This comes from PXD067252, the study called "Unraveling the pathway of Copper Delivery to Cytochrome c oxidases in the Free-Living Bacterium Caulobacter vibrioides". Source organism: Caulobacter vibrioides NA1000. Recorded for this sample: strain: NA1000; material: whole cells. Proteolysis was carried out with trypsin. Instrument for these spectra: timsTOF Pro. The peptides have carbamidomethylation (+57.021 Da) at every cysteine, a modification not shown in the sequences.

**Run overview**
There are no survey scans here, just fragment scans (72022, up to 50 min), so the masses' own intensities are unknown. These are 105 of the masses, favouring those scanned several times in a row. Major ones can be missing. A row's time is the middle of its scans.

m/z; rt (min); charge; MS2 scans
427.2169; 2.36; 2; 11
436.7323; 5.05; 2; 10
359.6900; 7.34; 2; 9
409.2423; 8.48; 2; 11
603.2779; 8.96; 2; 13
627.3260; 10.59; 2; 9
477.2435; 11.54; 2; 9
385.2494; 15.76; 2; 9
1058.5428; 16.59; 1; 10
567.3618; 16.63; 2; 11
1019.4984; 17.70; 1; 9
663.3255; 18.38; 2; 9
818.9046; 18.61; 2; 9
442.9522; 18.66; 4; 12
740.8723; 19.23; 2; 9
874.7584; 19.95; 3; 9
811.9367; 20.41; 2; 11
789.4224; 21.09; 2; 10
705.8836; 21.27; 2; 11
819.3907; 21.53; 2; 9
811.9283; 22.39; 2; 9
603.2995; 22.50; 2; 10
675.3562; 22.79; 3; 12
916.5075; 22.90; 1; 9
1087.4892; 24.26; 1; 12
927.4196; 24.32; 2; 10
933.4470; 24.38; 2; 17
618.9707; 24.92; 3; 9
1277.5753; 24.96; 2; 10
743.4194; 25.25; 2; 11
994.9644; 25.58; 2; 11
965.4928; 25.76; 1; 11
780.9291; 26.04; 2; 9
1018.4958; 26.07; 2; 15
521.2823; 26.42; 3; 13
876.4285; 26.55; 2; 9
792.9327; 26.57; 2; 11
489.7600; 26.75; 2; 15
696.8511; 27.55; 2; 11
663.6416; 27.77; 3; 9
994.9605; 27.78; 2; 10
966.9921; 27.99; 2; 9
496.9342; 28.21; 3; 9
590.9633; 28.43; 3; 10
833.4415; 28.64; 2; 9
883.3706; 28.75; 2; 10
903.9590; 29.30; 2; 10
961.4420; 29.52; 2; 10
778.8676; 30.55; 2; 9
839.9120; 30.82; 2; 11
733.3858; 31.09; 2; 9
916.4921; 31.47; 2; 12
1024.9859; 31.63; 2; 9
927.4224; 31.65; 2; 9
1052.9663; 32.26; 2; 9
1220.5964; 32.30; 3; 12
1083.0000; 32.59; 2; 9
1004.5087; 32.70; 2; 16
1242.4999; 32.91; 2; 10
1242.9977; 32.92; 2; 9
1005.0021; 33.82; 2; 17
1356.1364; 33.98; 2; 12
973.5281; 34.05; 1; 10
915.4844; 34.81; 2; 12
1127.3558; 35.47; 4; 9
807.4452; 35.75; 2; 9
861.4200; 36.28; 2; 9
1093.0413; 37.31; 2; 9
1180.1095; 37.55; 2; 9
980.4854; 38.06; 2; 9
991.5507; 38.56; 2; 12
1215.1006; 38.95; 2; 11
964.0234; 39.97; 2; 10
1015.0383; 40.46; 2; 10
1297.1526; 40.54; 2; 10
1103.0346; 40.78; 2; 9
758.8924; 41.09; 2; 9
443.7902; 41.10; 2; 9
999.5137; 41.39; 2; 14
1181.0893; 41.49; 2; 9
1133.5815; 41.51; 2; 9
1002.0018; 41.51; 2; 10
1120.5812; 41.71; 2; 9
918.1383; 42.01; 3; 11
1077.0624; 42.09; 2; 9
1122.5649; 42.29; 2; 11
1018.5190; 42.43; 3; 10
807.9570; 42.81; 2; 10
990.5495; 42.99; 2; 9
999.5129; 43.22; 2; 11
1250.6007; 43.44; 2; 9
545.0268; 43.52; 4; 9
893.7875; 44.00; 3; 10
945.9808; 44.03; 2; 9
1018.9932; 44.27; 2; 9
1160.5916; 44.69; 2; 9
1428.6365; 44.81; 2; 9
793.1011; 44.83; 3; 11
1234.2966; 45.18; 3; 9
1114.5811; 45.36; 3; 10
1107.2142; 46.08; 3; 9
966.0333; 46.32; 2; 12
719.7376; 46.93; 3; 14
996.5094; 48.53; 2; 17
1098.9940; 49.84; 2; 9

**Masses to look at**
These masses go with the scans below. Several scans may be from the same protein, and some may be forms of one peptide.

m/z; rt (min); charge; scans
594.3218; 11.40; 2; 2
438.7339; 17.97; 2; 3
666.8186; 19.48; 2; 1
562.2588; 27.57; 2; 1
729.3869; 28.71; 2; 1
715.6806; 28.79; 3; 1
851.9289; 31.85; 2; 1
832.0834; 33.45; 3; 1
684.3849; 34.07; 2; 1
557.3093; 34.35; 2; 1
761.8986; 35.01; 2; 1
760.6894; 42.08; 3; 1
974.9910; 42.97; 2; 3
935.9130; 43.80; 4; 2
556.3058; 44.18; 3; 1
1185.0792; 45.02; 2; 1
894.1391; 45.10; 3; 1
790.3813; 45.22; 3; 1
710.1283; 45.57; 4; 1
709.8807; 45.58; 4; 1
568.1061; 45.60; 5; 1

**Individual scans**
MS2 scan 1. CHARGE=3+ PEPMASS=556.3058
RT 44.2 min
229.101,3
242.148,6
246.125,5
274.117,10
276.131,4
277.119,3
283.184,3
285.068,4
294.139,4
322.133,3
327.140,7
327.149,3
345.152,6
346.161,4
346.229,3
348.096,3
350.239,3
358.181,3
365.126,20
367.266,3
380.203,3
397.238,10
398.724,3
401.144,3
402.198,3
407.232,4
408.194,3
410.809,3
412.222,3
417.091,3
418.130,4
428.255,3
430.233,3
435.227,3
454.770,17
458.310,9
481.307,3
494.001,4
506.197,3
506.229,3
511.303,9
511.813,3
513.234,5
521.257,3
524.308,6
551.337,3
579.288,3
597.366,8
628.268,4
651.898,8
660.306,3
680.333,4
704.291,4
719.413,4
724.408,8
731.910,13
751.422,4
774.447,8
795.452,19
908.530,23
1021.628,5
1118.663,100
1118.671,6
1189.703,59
Putative peptide: GFCLAPLLAEHLVAR - very strong
Peak labels:
365.126,b3
454.770,y8^2+
458.310,y4
511.303,y9^2+
524.308,internal-PLLAE
651.898,y12^2+
724.408,y6
731.910,y13^2+
795.452,y7
908.530,y8
1021.628,y9
1118.671,y10
1189.703,y11

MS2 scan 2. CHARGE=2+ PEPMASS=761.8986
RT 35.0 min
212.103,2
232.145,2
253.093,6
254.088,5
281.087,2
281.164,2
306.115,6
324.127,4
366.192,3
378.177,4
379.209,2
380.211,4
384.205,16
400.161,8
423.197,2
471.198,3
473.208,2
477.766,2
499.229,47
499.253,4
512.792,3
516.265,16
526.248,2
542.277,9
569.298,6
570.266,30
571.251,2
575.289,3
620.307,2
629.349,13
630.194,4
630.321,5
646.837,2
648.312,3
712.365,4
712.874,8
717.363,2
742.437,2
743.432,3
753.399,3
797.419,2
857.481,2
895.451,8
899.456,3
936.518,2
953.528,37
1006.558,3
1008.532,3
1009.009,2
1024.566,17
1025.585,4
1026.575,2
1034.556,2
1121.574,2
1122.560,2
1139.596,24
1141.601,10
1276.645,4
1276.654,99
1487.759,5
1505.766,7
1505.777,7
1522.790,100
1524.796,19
Putative peptide: VFHDAPNILHFGR - very strong
Peak labels:
212.103,internal-PN
253.093,internal-HD
324.127,internal-HDA
366.192,b3-H2O
379.209,y3
384.205,b3
400.161,internal-FHD
471.198,internal-FHDA
499.229,b4
512.792,y9^2+
516.265,y4
570.266,b5
629.349,y5
630.321,y11-NH3^2+
712.365,y12^2+
742.437,y6
936.518,y8-NH3
953.528,y8
1024.566,y9
1121.574,y10-H2O
1122.560,y10-NH3
1139.596,y10
1276.654,y11
1522.790,precursor

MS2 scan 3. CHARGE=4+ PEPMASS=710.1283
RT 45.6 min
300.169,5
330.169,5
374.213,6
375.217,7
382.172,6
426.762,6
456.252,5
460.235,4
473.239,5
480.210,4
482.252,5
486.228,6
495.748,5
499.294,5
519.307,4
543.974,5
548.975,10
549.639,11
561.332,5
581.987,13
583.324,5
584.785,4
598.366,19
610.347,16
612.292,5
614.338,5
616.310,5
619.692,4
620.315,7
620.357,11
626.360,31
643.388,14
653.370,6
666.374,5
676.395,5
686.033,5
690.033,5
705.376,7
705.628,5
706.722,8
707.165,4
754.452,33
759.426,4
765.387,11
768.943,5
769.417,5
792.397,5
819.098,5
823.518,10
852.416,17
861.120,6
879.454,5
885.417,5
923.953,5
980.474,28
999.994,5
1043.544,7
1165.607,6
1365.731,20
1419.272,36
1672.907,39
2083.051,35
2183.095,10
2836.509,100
Putative peptide: RGLEAVKPGATLGDIGHAIQSYVEAQR at M+1 - strong
Peak labels:
374.213,y3
456.252,b4
486.228,y4-NH3
581.987,b18^3+
598.366,a6
626.360,b6
705.376,precursor-H2O^4+
705.628,precursor-NH3^4+
754.452,b7
759.426,b16-H2O^2+
765.387,y6
852.416,y7
980.474,y8
1365.731,b14
1672.907,b17
2083.051,y20
2836.509,precursor

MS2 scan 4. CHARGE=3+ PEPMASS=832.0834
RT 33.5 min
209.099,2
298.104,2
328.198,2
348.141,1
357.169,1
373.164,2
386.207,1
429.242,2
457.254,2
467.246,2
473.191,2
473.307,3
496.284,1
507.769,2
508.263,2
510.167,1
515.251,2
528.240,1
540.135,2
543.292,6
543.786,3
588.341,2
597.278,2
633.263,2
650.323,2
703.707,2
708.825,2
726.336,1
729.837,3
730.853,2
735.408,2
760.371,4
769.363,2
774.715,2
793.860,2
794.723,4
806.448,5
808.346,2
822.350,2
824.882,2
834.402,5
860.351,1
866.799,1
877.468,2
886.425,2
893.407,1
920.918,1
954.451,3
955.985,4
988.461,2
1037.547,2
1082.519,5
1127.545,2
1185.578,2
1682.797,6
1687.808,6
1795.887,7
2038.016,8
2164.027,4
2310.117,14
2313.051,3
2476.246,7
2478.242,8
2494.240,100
Putative peptide: LASGQQ[Deamidated]LISHGSGGDAHAAFDAALAK - weak; LASGQ[Deamidated]QLISHGSGGDAHAAFDAALAK - very weak; LASGQQLISHGSGGDAHAAFDAALAK at M+1 - very weak
Peak labels (first sequence):
473.307,y5
507.769,y10^2+
543.292,y11^2+
588.341,y6
735.408,y7
806.448,y8
877.468,y9
1082.519,b23^2+
1682.797,y18
1795.887,y19
2038.016,y21
2164.027,b23
2310.117,y24
2494.240,precursor

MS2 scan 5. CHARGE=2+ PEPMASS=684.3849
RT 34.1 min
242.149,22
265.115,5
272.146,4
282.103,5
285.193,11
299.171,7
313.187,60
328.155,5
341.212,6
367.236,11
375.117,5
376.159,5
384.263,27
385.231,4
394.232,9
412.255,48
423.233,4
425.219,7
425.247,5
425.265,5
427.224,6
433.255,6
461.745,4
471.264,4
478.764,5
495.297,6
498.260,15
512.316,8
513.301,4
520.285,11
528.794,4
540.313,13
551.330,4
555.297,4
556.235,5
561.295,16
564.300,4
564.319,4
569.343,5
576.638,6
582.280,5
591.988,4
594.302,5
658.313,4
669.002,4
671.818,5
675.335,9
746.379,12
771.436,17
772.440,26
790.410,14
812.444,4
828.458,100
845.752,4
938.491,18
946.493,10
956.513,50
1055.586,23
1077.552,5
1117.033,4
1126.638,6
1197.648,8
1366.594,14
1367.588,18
Putative peptide: GLAAVQGPLETGVR - very strong
Peak labels:
242.149,b3
285.193,a4
299.171,internal-AVQ
313.187,b4
384.263,a5
412.255,b5
478.764,y9^2+
512.316,a6
540.313,b6
555.297,y11-NH3^2+
561.295,y5
771.436,y7
828.458,y8
938.491,y9-H2O
956.513,y9
1055.586,y10
1077.552,b12-NH3
1197.648,y12

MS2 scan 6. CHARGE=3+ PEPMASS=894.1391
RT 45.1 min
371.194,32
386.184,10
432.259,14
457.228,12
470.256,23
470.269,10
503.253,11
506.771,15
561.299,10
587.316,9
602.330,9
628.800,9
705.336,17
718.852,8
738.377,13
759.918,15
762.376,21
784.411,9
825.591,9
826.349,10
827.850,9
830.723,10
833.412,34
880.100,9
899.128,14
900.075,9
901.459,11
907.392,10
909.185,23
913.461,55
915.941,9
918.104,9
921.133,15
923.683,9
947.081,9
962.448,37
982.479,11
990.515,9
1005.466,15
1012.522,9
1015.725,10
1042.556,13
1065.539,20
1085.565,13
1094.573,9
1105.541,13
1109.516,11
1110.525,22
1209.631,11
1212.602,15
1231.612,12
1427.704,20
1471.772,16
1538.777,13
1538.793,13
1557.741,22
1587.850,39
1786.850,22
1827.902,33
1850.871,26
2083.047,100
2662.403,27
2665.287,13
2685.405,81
Putative peptide: GLEAVKPGATLGDIGHAIQSYVEAQR - strong
Peak labels:
371.194,b4
470.256,b5
503.253,y4
602.330,y5
1209.631,b13
1471.772,y13
1587.850,b17
2083.047,y20
Another precursor seems to contribute: TFHIGGTAQVAEQSFFEASNEGTVR (3+, m/z 895.09): b3 386.184, y4 432.259, y5 561.299, y7 762.376, y8 833.412, y9 962.448, b10 1012.522, y10 1109.516, b12 1212.602, b17 1850.871

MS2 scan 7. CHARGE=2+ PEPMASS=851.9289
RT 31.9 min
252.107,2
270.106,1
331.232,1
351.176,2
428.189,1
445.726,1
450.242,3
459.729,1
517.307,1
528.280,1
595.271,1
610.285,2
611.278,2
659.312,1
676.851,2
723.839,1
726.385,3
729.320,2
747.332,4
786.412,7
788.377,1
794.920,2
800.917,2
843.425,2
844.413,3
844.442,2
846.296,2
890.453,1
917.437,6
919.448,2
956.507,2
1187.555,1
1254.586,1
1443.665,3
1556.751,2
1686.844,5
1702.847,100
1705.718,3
Putative peptide: NHVVCHGIPGDWALK - very strong
Peak labels:
252.107,b2
270.106,internal-PGD
331.232,y3
351.176,b3
450.242,b4
517.307,y4
610.285,b5
676.851,y12^2+
726.385,y13^2+
729.320,b6-H2O
747.332,b6
786.412,y7
794.920,y14^2+
843.425,precursor-NH3^2+
917.437,b8
956.507,y9
1443.665,b13
1556.751,b14
1702.847,precursor

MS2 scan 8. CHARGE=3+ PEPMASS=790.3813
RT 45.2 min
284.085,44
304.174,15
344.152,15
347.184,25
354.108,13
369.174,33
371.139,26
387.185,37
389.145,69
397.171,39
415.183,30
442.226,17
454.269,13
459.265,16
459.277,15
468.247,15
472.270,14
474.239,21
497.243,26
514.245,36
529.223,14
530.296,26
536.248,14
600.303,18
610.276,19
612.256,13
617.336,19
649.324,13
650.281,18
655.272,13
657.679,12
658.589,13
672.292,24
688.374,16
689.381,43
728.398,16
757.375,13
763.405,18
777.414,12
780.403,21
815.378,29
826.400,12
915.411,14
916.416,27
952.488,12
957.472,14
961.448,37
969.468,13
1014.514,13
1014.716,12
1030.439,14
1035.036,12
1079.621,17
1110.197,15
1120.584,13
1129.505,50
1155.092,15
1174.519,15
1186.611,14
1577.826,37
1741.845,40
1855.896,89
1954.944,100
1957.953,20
Putative peptide: EGDIVNIDVTAIVDGWHGDTSR - strong
Peak labels:
284.085,b3-H2O
387.185,a4
397.171,b4-H2O
415.183,b4
514.245,b5
610.276,b6-H2O
655.272,y6-NH3
757.375,y14^2+
915.411,y8
969.468,y18-NH3^2+
1030.439,y9
1129.505,y10
1741.845,y16
1855.896,y17
1954.944,y18

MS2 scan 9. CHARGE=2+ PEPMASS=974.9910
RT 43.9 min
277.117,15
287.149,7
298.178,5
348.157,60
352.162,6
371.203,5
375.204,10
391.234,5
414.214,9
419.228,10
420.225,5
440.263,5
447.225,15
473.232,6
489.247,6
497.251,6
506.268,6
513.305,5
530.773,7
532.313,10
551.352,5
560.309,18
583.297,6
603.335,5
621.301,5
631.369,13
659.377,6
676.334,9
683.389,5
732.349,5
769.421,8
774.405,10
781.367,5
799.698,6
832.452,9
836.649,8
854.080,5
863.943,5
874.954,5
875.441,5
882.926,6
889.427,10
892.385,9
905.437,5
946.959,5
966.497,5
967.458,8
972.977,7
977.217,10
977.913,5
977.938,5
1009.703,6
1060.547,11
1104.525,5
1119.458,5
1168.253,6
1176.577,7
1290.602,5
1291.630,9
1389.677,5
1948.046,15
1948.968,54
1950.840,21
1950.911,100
Putative peptide: FEAVLVDDPMSGSLLEAR - very strong
Peak labels:
277.117,b2
348.157,b3
375.204,y3
419.228,a4
447.225,b4
530.773,y10^2+
532.313,a5
560.309,b5
659.377,b6
774.405,b7
832.452,y8
889.427,b8
1060.547,y10
1290.602,y12
1389.677,y13
1948.968,precursor

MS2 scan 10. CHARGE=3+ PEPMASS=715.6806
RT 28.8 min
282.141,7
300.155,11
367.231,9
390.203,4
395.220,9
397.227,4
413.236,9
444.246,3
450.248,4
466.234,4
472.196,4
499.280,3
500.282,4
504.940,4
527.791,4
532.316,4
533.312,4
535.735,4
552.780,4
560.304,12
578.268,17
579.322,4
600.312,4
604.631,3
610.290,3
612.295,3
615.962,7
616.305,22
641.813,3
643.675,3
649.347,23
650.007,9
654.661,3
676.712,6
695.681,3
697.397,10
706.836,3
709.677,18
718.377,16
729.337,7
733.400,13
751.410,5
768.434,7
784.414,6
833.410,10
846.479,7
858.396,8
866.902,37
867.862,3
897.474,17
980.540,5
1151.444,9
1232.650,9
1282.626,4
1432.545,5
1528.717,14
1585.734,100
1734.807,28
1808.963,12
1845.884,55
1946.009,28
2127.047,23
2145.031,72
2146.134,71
Putative peptide: EGLLFGATHDRDDTQTNVR - very strong
Peak labels:
282.141,b3-H2O
300.155,b3
413.236,b4
532.316,a5
552.780,y9^2+
560.304,b5
600.312,y5-NH3
610.290,y10^2+
615.962,y16^3+
709.677,precursor-H2O^3+
718.377,y6
729.337,y12^2+
833.410,y7
858.396,y15-NH3^2+
866.902,y15^2+
1528.717,b14
1585.734,y14
1845.884,y16
2145.031,precursor
Another precursor seems to contribute: TVHGALATLNDGVEAPRPAEK (3+, m/z 716.05): y4 444.246, b6 579.322, y6 697.397, b8 751.410, y7 768.434, y8 897.474, y19 1946.009

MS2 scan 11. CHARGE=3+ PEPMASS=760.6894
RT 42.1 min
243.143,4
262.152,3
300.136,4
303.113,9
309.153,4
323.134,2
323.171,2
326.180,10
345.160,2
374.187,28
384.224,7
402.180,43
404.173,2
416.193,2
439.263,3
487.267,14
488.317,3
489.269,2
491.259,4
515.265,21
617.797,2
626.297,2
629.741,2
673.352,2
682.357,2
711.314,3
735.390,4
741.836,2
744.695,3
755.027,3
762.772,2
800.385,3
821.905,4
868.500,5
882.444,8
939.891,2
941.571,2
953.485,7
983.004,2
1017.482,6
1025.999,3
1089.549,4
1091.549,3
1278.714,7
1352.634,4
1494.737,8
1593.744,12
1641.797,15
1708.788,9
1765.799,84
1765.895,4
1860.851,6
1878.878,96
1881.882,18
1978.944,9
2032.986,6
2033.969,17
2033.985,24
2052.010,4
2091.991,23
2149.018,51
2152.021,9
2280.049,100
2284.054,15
Putative peptide: MGGGVIGDLETCHAFCSILSR - very strong
Peak labels:
262.152,y2
303.113,b4
374.187,a5
402.180,b5
487.267,a6
488.317,y4
515.265,b6
735.390,y6
755.027,precursor-NH3^3+
800.385,b9
882.444,y7
953.485,y8
1593.744,y13
1708.788,y14
1765.799,y15
1860.851,y16-H2O
1878.878,y16
2091.991,y19
2149.018,y20
2280.049,precursor

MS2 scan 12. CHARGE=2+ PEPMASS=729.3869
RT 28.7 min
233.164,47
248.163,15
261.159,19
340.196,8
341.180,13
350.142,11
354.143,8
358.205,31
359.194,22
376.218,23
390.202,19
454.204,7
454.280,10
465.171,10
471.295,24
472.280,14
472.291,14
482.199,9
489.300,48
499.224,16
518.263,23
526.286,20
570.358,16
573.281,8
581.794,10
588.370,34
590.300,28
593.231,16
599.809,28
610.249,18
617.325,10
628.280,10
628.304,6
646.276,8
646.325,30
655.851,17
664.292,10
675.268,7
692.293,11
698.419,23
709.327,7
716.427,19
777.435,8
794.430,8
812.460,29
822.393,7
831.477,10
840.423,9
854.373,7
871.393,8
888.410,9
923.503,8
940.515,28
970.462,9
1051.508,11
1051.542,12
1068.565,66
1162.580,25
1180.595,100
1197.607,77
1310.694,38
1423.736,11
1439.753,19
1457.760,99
Putative peptide: no peptide assigned

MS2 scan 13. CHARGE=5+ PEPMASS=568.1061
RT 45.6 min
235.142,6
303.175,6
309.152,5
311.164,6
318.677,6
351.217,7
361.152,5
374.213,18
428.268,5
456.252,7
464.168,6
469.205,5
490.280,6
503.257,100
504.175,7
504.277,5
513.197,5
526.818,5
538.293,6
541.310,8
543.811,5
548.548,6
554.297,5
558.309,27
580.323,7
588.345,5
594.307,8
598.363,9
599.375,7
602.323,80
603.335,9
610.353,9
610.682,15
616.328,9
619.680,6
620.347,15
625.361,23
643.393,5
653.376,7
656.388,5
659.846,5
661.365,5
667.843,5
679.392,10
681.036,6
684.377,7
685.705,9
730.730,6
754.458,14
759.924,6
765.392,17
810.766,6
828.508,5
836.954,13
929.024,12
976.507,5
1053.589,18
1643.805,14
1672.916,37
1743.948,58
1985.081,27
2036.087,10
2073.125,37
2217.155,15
Compared with scan 6, this peptide measures about 156.10 Da heavier. Shared peaks include that scan's y4 and y5. Shifted by that mass: scan 6's b17 to 1743.948 (b18 here).
Putative peptide: RGLEAVKPGATLGDIGHAIQSYVEAQR - very strong
Peak labels:
303.175,y2
374.213,y3
456.252,b4
490.280,b10^2+
503.257,y4
558.309,b17^3+
588.345,b12-H2O^2+
602.323,y5
619.680,b19^3+
754.458,b7
759.924,b16-NH3^2+
765.392,y6
836.954,b17^2+
929.024,b19^2+
1643.805,y15
1672.916,b17
1743.948,b18
1985.081,b20
2217.155,b22-H2O

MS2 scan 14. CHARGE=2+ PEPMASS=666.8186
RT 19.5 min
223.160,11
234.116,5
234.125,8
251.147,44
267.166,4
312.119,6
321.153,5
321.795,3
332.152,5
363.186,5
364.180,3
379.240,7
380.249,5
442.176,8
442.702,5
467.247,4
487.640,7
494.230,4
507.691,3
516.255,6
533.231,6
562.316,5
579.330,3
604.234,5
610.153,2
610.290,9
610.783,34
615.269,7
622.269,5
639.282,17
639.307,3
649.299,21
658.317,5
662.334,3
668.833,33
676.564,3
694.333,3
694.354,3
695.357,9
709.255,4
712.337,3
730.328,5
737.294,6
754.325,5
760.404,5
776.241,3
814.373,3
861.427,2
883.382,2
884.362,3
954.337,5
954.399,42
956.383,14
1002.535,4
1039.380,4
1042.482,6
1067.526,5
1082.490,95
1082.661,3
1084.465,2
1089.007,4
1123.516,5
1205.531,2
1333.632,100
Putative peptide: LHKAEDFEGMR - very strong
Peak labels:
251.147,b2
363.186,y3
379.240,b3
442.176,y7^2+
533.231,y9-NH3^2+
579.330,b5
610.290,y10^2+
622.269,y5-NH3
639.282,y5
658.317,precursor-NH3^2+
694.354,b6
737.294,y6-NH3
754.325,y6
954.399,y8
1082.490,y9

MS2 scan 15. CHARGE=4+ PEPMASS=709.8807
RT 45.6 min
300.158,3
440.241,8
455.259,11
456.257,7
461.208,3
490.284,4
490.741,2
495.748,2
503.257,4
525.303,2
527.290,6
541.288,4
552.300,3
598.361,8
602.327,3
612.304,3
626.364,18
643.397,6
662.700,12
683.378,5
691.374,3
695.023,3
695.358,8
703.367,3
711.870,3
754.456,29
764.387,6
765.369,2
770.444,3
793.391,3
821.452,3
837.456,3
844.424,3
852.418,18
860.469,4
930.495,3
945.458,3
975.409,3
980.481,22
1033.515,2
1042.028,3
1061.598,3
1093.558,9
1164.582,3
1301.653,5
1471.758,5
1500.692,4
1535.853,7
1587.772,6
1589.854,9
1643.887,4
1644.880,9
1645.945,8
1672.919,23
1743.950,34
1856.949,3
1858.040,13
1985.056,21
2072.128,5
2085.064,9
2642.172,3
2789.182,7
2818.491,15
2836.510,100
The same neutral mass as scan 13, in a different charge state and at about the same time. Recurring here: scan 13's b4, b7, b10^2+, b17, b18, b20, y4 and y5.
Putative peptide: RGLEAVKPGATLGDIGHAIQSYVEAQR - very strong
Peak labels:
456.257,b4
490.284,b10^2+
490.741,y8^2+
503.257,y4
527.290,b5
602.327,y5
626.364,b6
683.378,b14^2+
691.374,b21^3+
695.023,y20^3+
754.456,b7
852.418,y7
980.481,y8
1033.515,y20-NH3^2+
1042.028,y20^2+
1093.558,y9
1164.582,y10
1301.653,y11
1471.758,y13
1535.853,b16
1672.919,b17
1743.950,b18
1985.056,b20
2072.128,b21
2836.510,precursor

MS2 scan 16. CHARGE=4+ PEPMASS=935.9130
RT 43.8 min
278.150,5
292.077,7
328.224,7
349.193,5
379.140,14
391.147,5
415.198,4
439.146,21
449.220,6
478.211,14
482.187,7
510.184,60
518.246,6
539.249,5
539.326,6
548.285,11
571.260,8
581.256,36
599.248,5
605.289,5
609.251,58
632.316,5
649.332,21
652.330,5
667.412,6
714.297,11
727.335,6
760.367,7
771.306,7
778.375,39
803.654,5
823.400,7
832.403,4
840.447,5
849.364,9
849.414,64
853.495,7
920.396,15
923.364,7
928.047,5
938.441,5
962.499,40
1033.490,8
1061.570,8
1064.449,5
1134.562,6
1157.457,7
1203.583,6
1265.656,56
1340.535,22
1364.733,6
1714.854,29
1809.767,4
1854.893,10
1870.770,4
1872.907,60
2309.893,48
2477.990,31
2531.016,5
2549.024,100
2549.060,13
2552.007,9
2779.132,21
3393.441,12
Putative peptide: APESDDVDEDWDIEDDHPTGAPAAMVIAETQAAMK - strong
Peak labels:
278.150,y2
349.193,y3
415.198,internal-WDI
482.187,b5-H2O
548.285,y5
649.332,y6
714.297,b7
760.367,y7-H2O
778.375,y7
849.414,y8
962.499,y9
1061.570,y10
1340.535,b25^2+
2309.893,b21
2477.990,b23
2531.016,b24-H2O
2549.024,b24
2779.132,b26

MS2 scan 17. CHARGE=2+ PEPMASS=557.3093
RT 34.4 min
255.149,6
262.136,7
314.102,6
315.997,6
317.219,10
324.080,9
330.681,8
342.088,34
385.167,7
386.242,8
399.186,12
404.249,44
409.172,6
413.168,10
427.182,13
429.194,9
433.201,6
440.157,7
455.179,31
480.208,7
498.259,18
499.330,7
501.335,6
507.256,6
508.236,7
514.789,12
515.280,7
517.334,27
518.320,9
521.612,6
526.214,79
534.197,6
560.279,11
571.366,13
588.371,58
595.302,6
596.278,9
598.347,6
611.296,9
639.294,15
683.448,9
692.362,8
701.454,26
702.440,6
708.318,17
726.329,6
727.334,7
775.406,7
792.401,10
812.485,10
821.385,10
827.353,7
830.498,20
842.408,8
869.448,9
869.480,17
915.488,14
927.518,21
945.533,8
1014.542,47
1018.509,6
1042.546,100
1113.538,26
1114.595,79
Putative peptide: VSD[Dehydrated]EIALSIGK - weak; VS[Dehydrated]DEIALSIGK - weak
Peak labels (first sequence):
317.219,y3
386.242,y4-H2O
404.249,y4
413.168,b4
427.182,internal-SD[Dehydrated]EI
499.330,y5-H2O
508.236,b5-H2O
517.334,y5
588.371,y6
683.448,y7-H2O
692.362,b7-H2O
701.454,y7
812.485,y8-H2O
830.498,y8
927.518,y9
1014.542,y10

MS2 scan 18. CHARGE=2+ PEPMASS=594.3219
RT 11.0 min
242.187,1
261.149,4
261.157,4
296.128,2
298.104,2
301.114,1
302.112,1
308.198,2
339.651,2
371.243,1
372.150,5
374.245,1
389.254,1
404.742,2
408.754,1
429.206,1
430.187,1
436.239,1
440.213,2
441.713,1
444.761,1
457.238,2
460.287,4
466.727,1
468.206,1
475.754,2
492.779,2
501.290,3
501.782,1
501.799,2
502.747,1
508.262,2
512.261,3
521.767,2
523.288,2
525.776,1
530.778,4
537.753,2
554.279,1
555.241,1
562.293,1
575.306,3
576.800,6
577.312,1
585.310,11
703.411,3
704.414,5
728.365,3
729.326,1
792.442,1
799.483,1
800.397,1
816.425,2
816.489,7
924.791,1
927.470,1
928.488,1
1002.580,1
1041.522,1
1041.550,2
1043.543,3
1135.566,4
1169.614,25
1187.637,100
Putative peptide: GENALKDAKNK - very strong
Peak labels:
261.157,y2
301.114,b3
372.150,b4
389.254,y3
408.754,y7^2+
429.206,internal-DAKN
460.287,y4
468.206,b5-NH3
492.779,y9-NH3^2+
501.290,y9^2+
512.261,b10-H2O^2+
575.306,y5
585.310,precursor-H2O^2+
703.411,y6
728.365,b7
816.489,y7
1041.522,b10
1187.637,precursor

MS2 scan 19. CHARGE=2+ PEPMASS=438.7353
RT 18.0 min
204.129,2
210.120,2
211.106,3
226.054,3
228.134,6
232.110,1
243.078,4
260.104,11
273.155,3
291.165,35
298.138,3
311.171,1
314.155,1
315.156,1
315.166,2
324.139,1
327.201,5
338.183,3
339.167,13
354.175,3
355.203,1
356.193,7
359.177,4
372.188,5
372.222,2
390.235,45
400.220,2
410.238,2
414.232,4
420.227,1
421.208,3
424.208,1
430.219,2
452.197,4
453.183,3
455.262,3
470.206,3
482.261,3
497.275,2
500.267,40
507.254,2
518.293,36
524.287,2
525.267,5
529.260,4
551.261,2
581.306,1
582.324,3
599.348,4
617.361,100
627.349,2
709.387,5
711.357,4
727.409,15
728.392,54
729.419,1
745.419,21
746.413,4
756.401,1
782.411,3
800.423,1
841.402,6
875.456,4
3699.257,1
Putative peptide: MQVQVSGK - very strong
Peak labels:
228.134,internal-QV
232.110,a2
243.078,b2-NH3
260.104,b2
273.155,y3-H2O
291.165,y3
315.166,internal-QVS
327.201,internal-VQV
356.193,internal-QVQ
359.177,b3
372.188,internal-QVSG
372.222,y4-H2O
390.235,y4
414.232,internal-VQVS
430.219,precursor-NH3^2+
455.262,internal-QVQV
470.206,b4-NH3
518.293,y5
599.348,y6-H2O
617.361,y6
727.409,y7-H2O
728.392,y7-NH3
745.419,y7

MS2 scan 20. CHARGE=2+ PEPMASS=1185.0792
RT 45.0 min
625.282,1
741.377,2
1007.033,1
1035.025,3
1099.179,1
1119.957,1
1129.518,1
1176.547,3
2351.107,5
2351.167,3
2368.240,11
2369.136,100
Putative peptide: EGDIVNIDVTAIVDGWHGDTSR - weak
Peak labels:
741.377,b7
1129.518,y10
1176.547,precursor-NH3^2+
2369.136,precursor

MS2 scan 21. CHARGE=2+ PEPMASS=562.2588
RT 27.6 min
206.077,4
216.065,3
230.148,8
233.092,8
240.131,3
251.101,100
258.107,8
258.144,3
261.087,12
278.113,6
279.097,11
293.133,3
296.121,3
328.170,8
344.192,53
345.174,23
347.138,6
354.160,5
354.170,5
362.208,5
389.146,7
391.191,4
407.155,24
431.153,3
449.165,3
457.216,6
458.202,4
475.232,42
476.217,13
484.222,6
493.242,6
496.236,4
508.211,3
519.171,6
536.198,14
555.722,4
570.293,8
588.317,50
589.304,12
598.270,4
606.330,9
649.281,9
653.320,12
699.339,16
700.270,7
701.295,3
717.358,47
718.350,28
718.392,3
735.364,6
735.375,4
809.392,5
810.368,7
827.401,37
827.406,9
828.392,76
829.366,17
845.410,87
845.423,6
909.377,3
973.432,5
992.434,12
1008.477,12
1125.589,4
Putative peptide: DYQELMNT[Dehydrated]K - strong
Peak labels:
230.148,y2
251.101,a2
258.107,internal-QE
261.087,b2-H2O
279.097,b2
344.192,y3
389.146,b3-H2O
407.155,b3
458.202,y4-NH3
475.232,y4
496.236,y8-NH3^2+
519.171,b4-NH3
536.198,b4
588.317,y5
649.281,b5
717.358,y6
827.406,y7-H2O
828.392,y7-NH3
845.423,y7
1008.477,y8

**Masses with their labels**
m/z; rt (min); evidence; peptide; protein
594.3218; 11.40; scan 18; GENALKDAKNK; KRT1 of Homo sapiens (or a close relative), a contaminant
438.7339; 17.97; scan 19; MQVQVSGK; hpf
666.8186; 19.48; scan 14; LHKAEDFEGMR; map
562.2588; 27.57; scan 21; DYQELMNT[Dehydrated]K; KRT1 of Homo sapiens (or a close relative), a contaminant
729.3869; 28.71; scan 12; unassigned; -
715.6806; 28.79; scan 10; EGLLFGATHDRDDTQTNVR; mnmC
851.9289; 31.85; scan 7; NHVVCHGIPGDWALK; map
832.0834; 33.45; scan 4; LASGQQ[Deamidated]LISHGSGGDAHAAFDAALAK (modification uncertain); hpf
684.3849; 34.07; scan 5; GLAAVQGPLETGVR; Acetyl esterase (A0A0H3C6L6)
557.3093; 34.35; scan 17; VSD[Dehydrated]EIALSIGK (site uncertain); hpf
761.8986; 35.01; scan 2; VFHDAPNILHFGR; map
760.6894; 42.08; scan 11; MGGGVIGDLETCHAFCSILSR; Acetyl esterase (A0A0H3C6L6)
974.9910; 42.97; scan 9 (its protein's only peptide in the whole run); FEAVLVDDPMSGSLLEAR; Lipoprotein (A0A0H3CB94) (rests on one peptide)
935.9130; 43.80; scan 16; APESDDVDEDWDIEDDHPTGAPAAMVIAETQAAMK; hpf
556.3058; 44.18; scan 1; GFCLAPLLAEHLVAR; mnmC
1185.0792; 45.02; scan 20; EGDIVNIDVTAIVDGWHGDTSR (uncertain); map, if the peptide is right
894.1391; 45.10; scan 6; GLEAVKPGATLGDIGHAIQSYVEAQR; map
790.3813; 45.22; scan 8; EGDIVNIDVTAIVDGWHGDTSR; map
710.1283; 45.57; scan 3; RGLEAVKPGATLGDIGHAIQSYVEAQR at M+1; map
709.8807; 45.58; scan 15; RGLEAVKPGATLGDIGHAIQSYVEAQR; map
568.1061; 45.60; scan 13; RGLEAVKPGATLGDIGHAIQSYVEAQR; map

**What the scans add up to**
- Scans 1 and 10: 2 peptides of tRNA 5-methylaminomethyl-2-thiouridine biosynthesis bifunctional protein MnmC (mnmC, Q9AA58). These scans cover residues 468-486 and 547-561 of its 591 residues.
- Scans 2, 3, 6, 7, 8, 13, 14 and 15: 6 peptides of Methionine aminopeptidase (map, A0A0H3C9X3). These scans cover residues 20-30, 88-124, 148-174 and 189-201 of its 276 residues. Scan 20 may belong here too.
- Scans 4, 16, 17 and 19: 4 peptides of Ribosome hibernation promoting factor (hpf, A0A0H3CE34). These scans cover residues 1-8, 20-30, 57-82 and 116-150 of its 208 residues.
- Scans 5 and 11: 2 peptides of Acetyl esterase (CCNA_00810, A0A0H3C6L6). These scans cover residues 102-115 and 150-170 of its 380 residues.
- Scans 18 and 21: 2 peptides of Keratin, type II cytoskeletal 1 (KRT1, P04264, Homo sapiens), a common contaminant. These scans cover residues 433-443 and 464-472 of its 644 residues.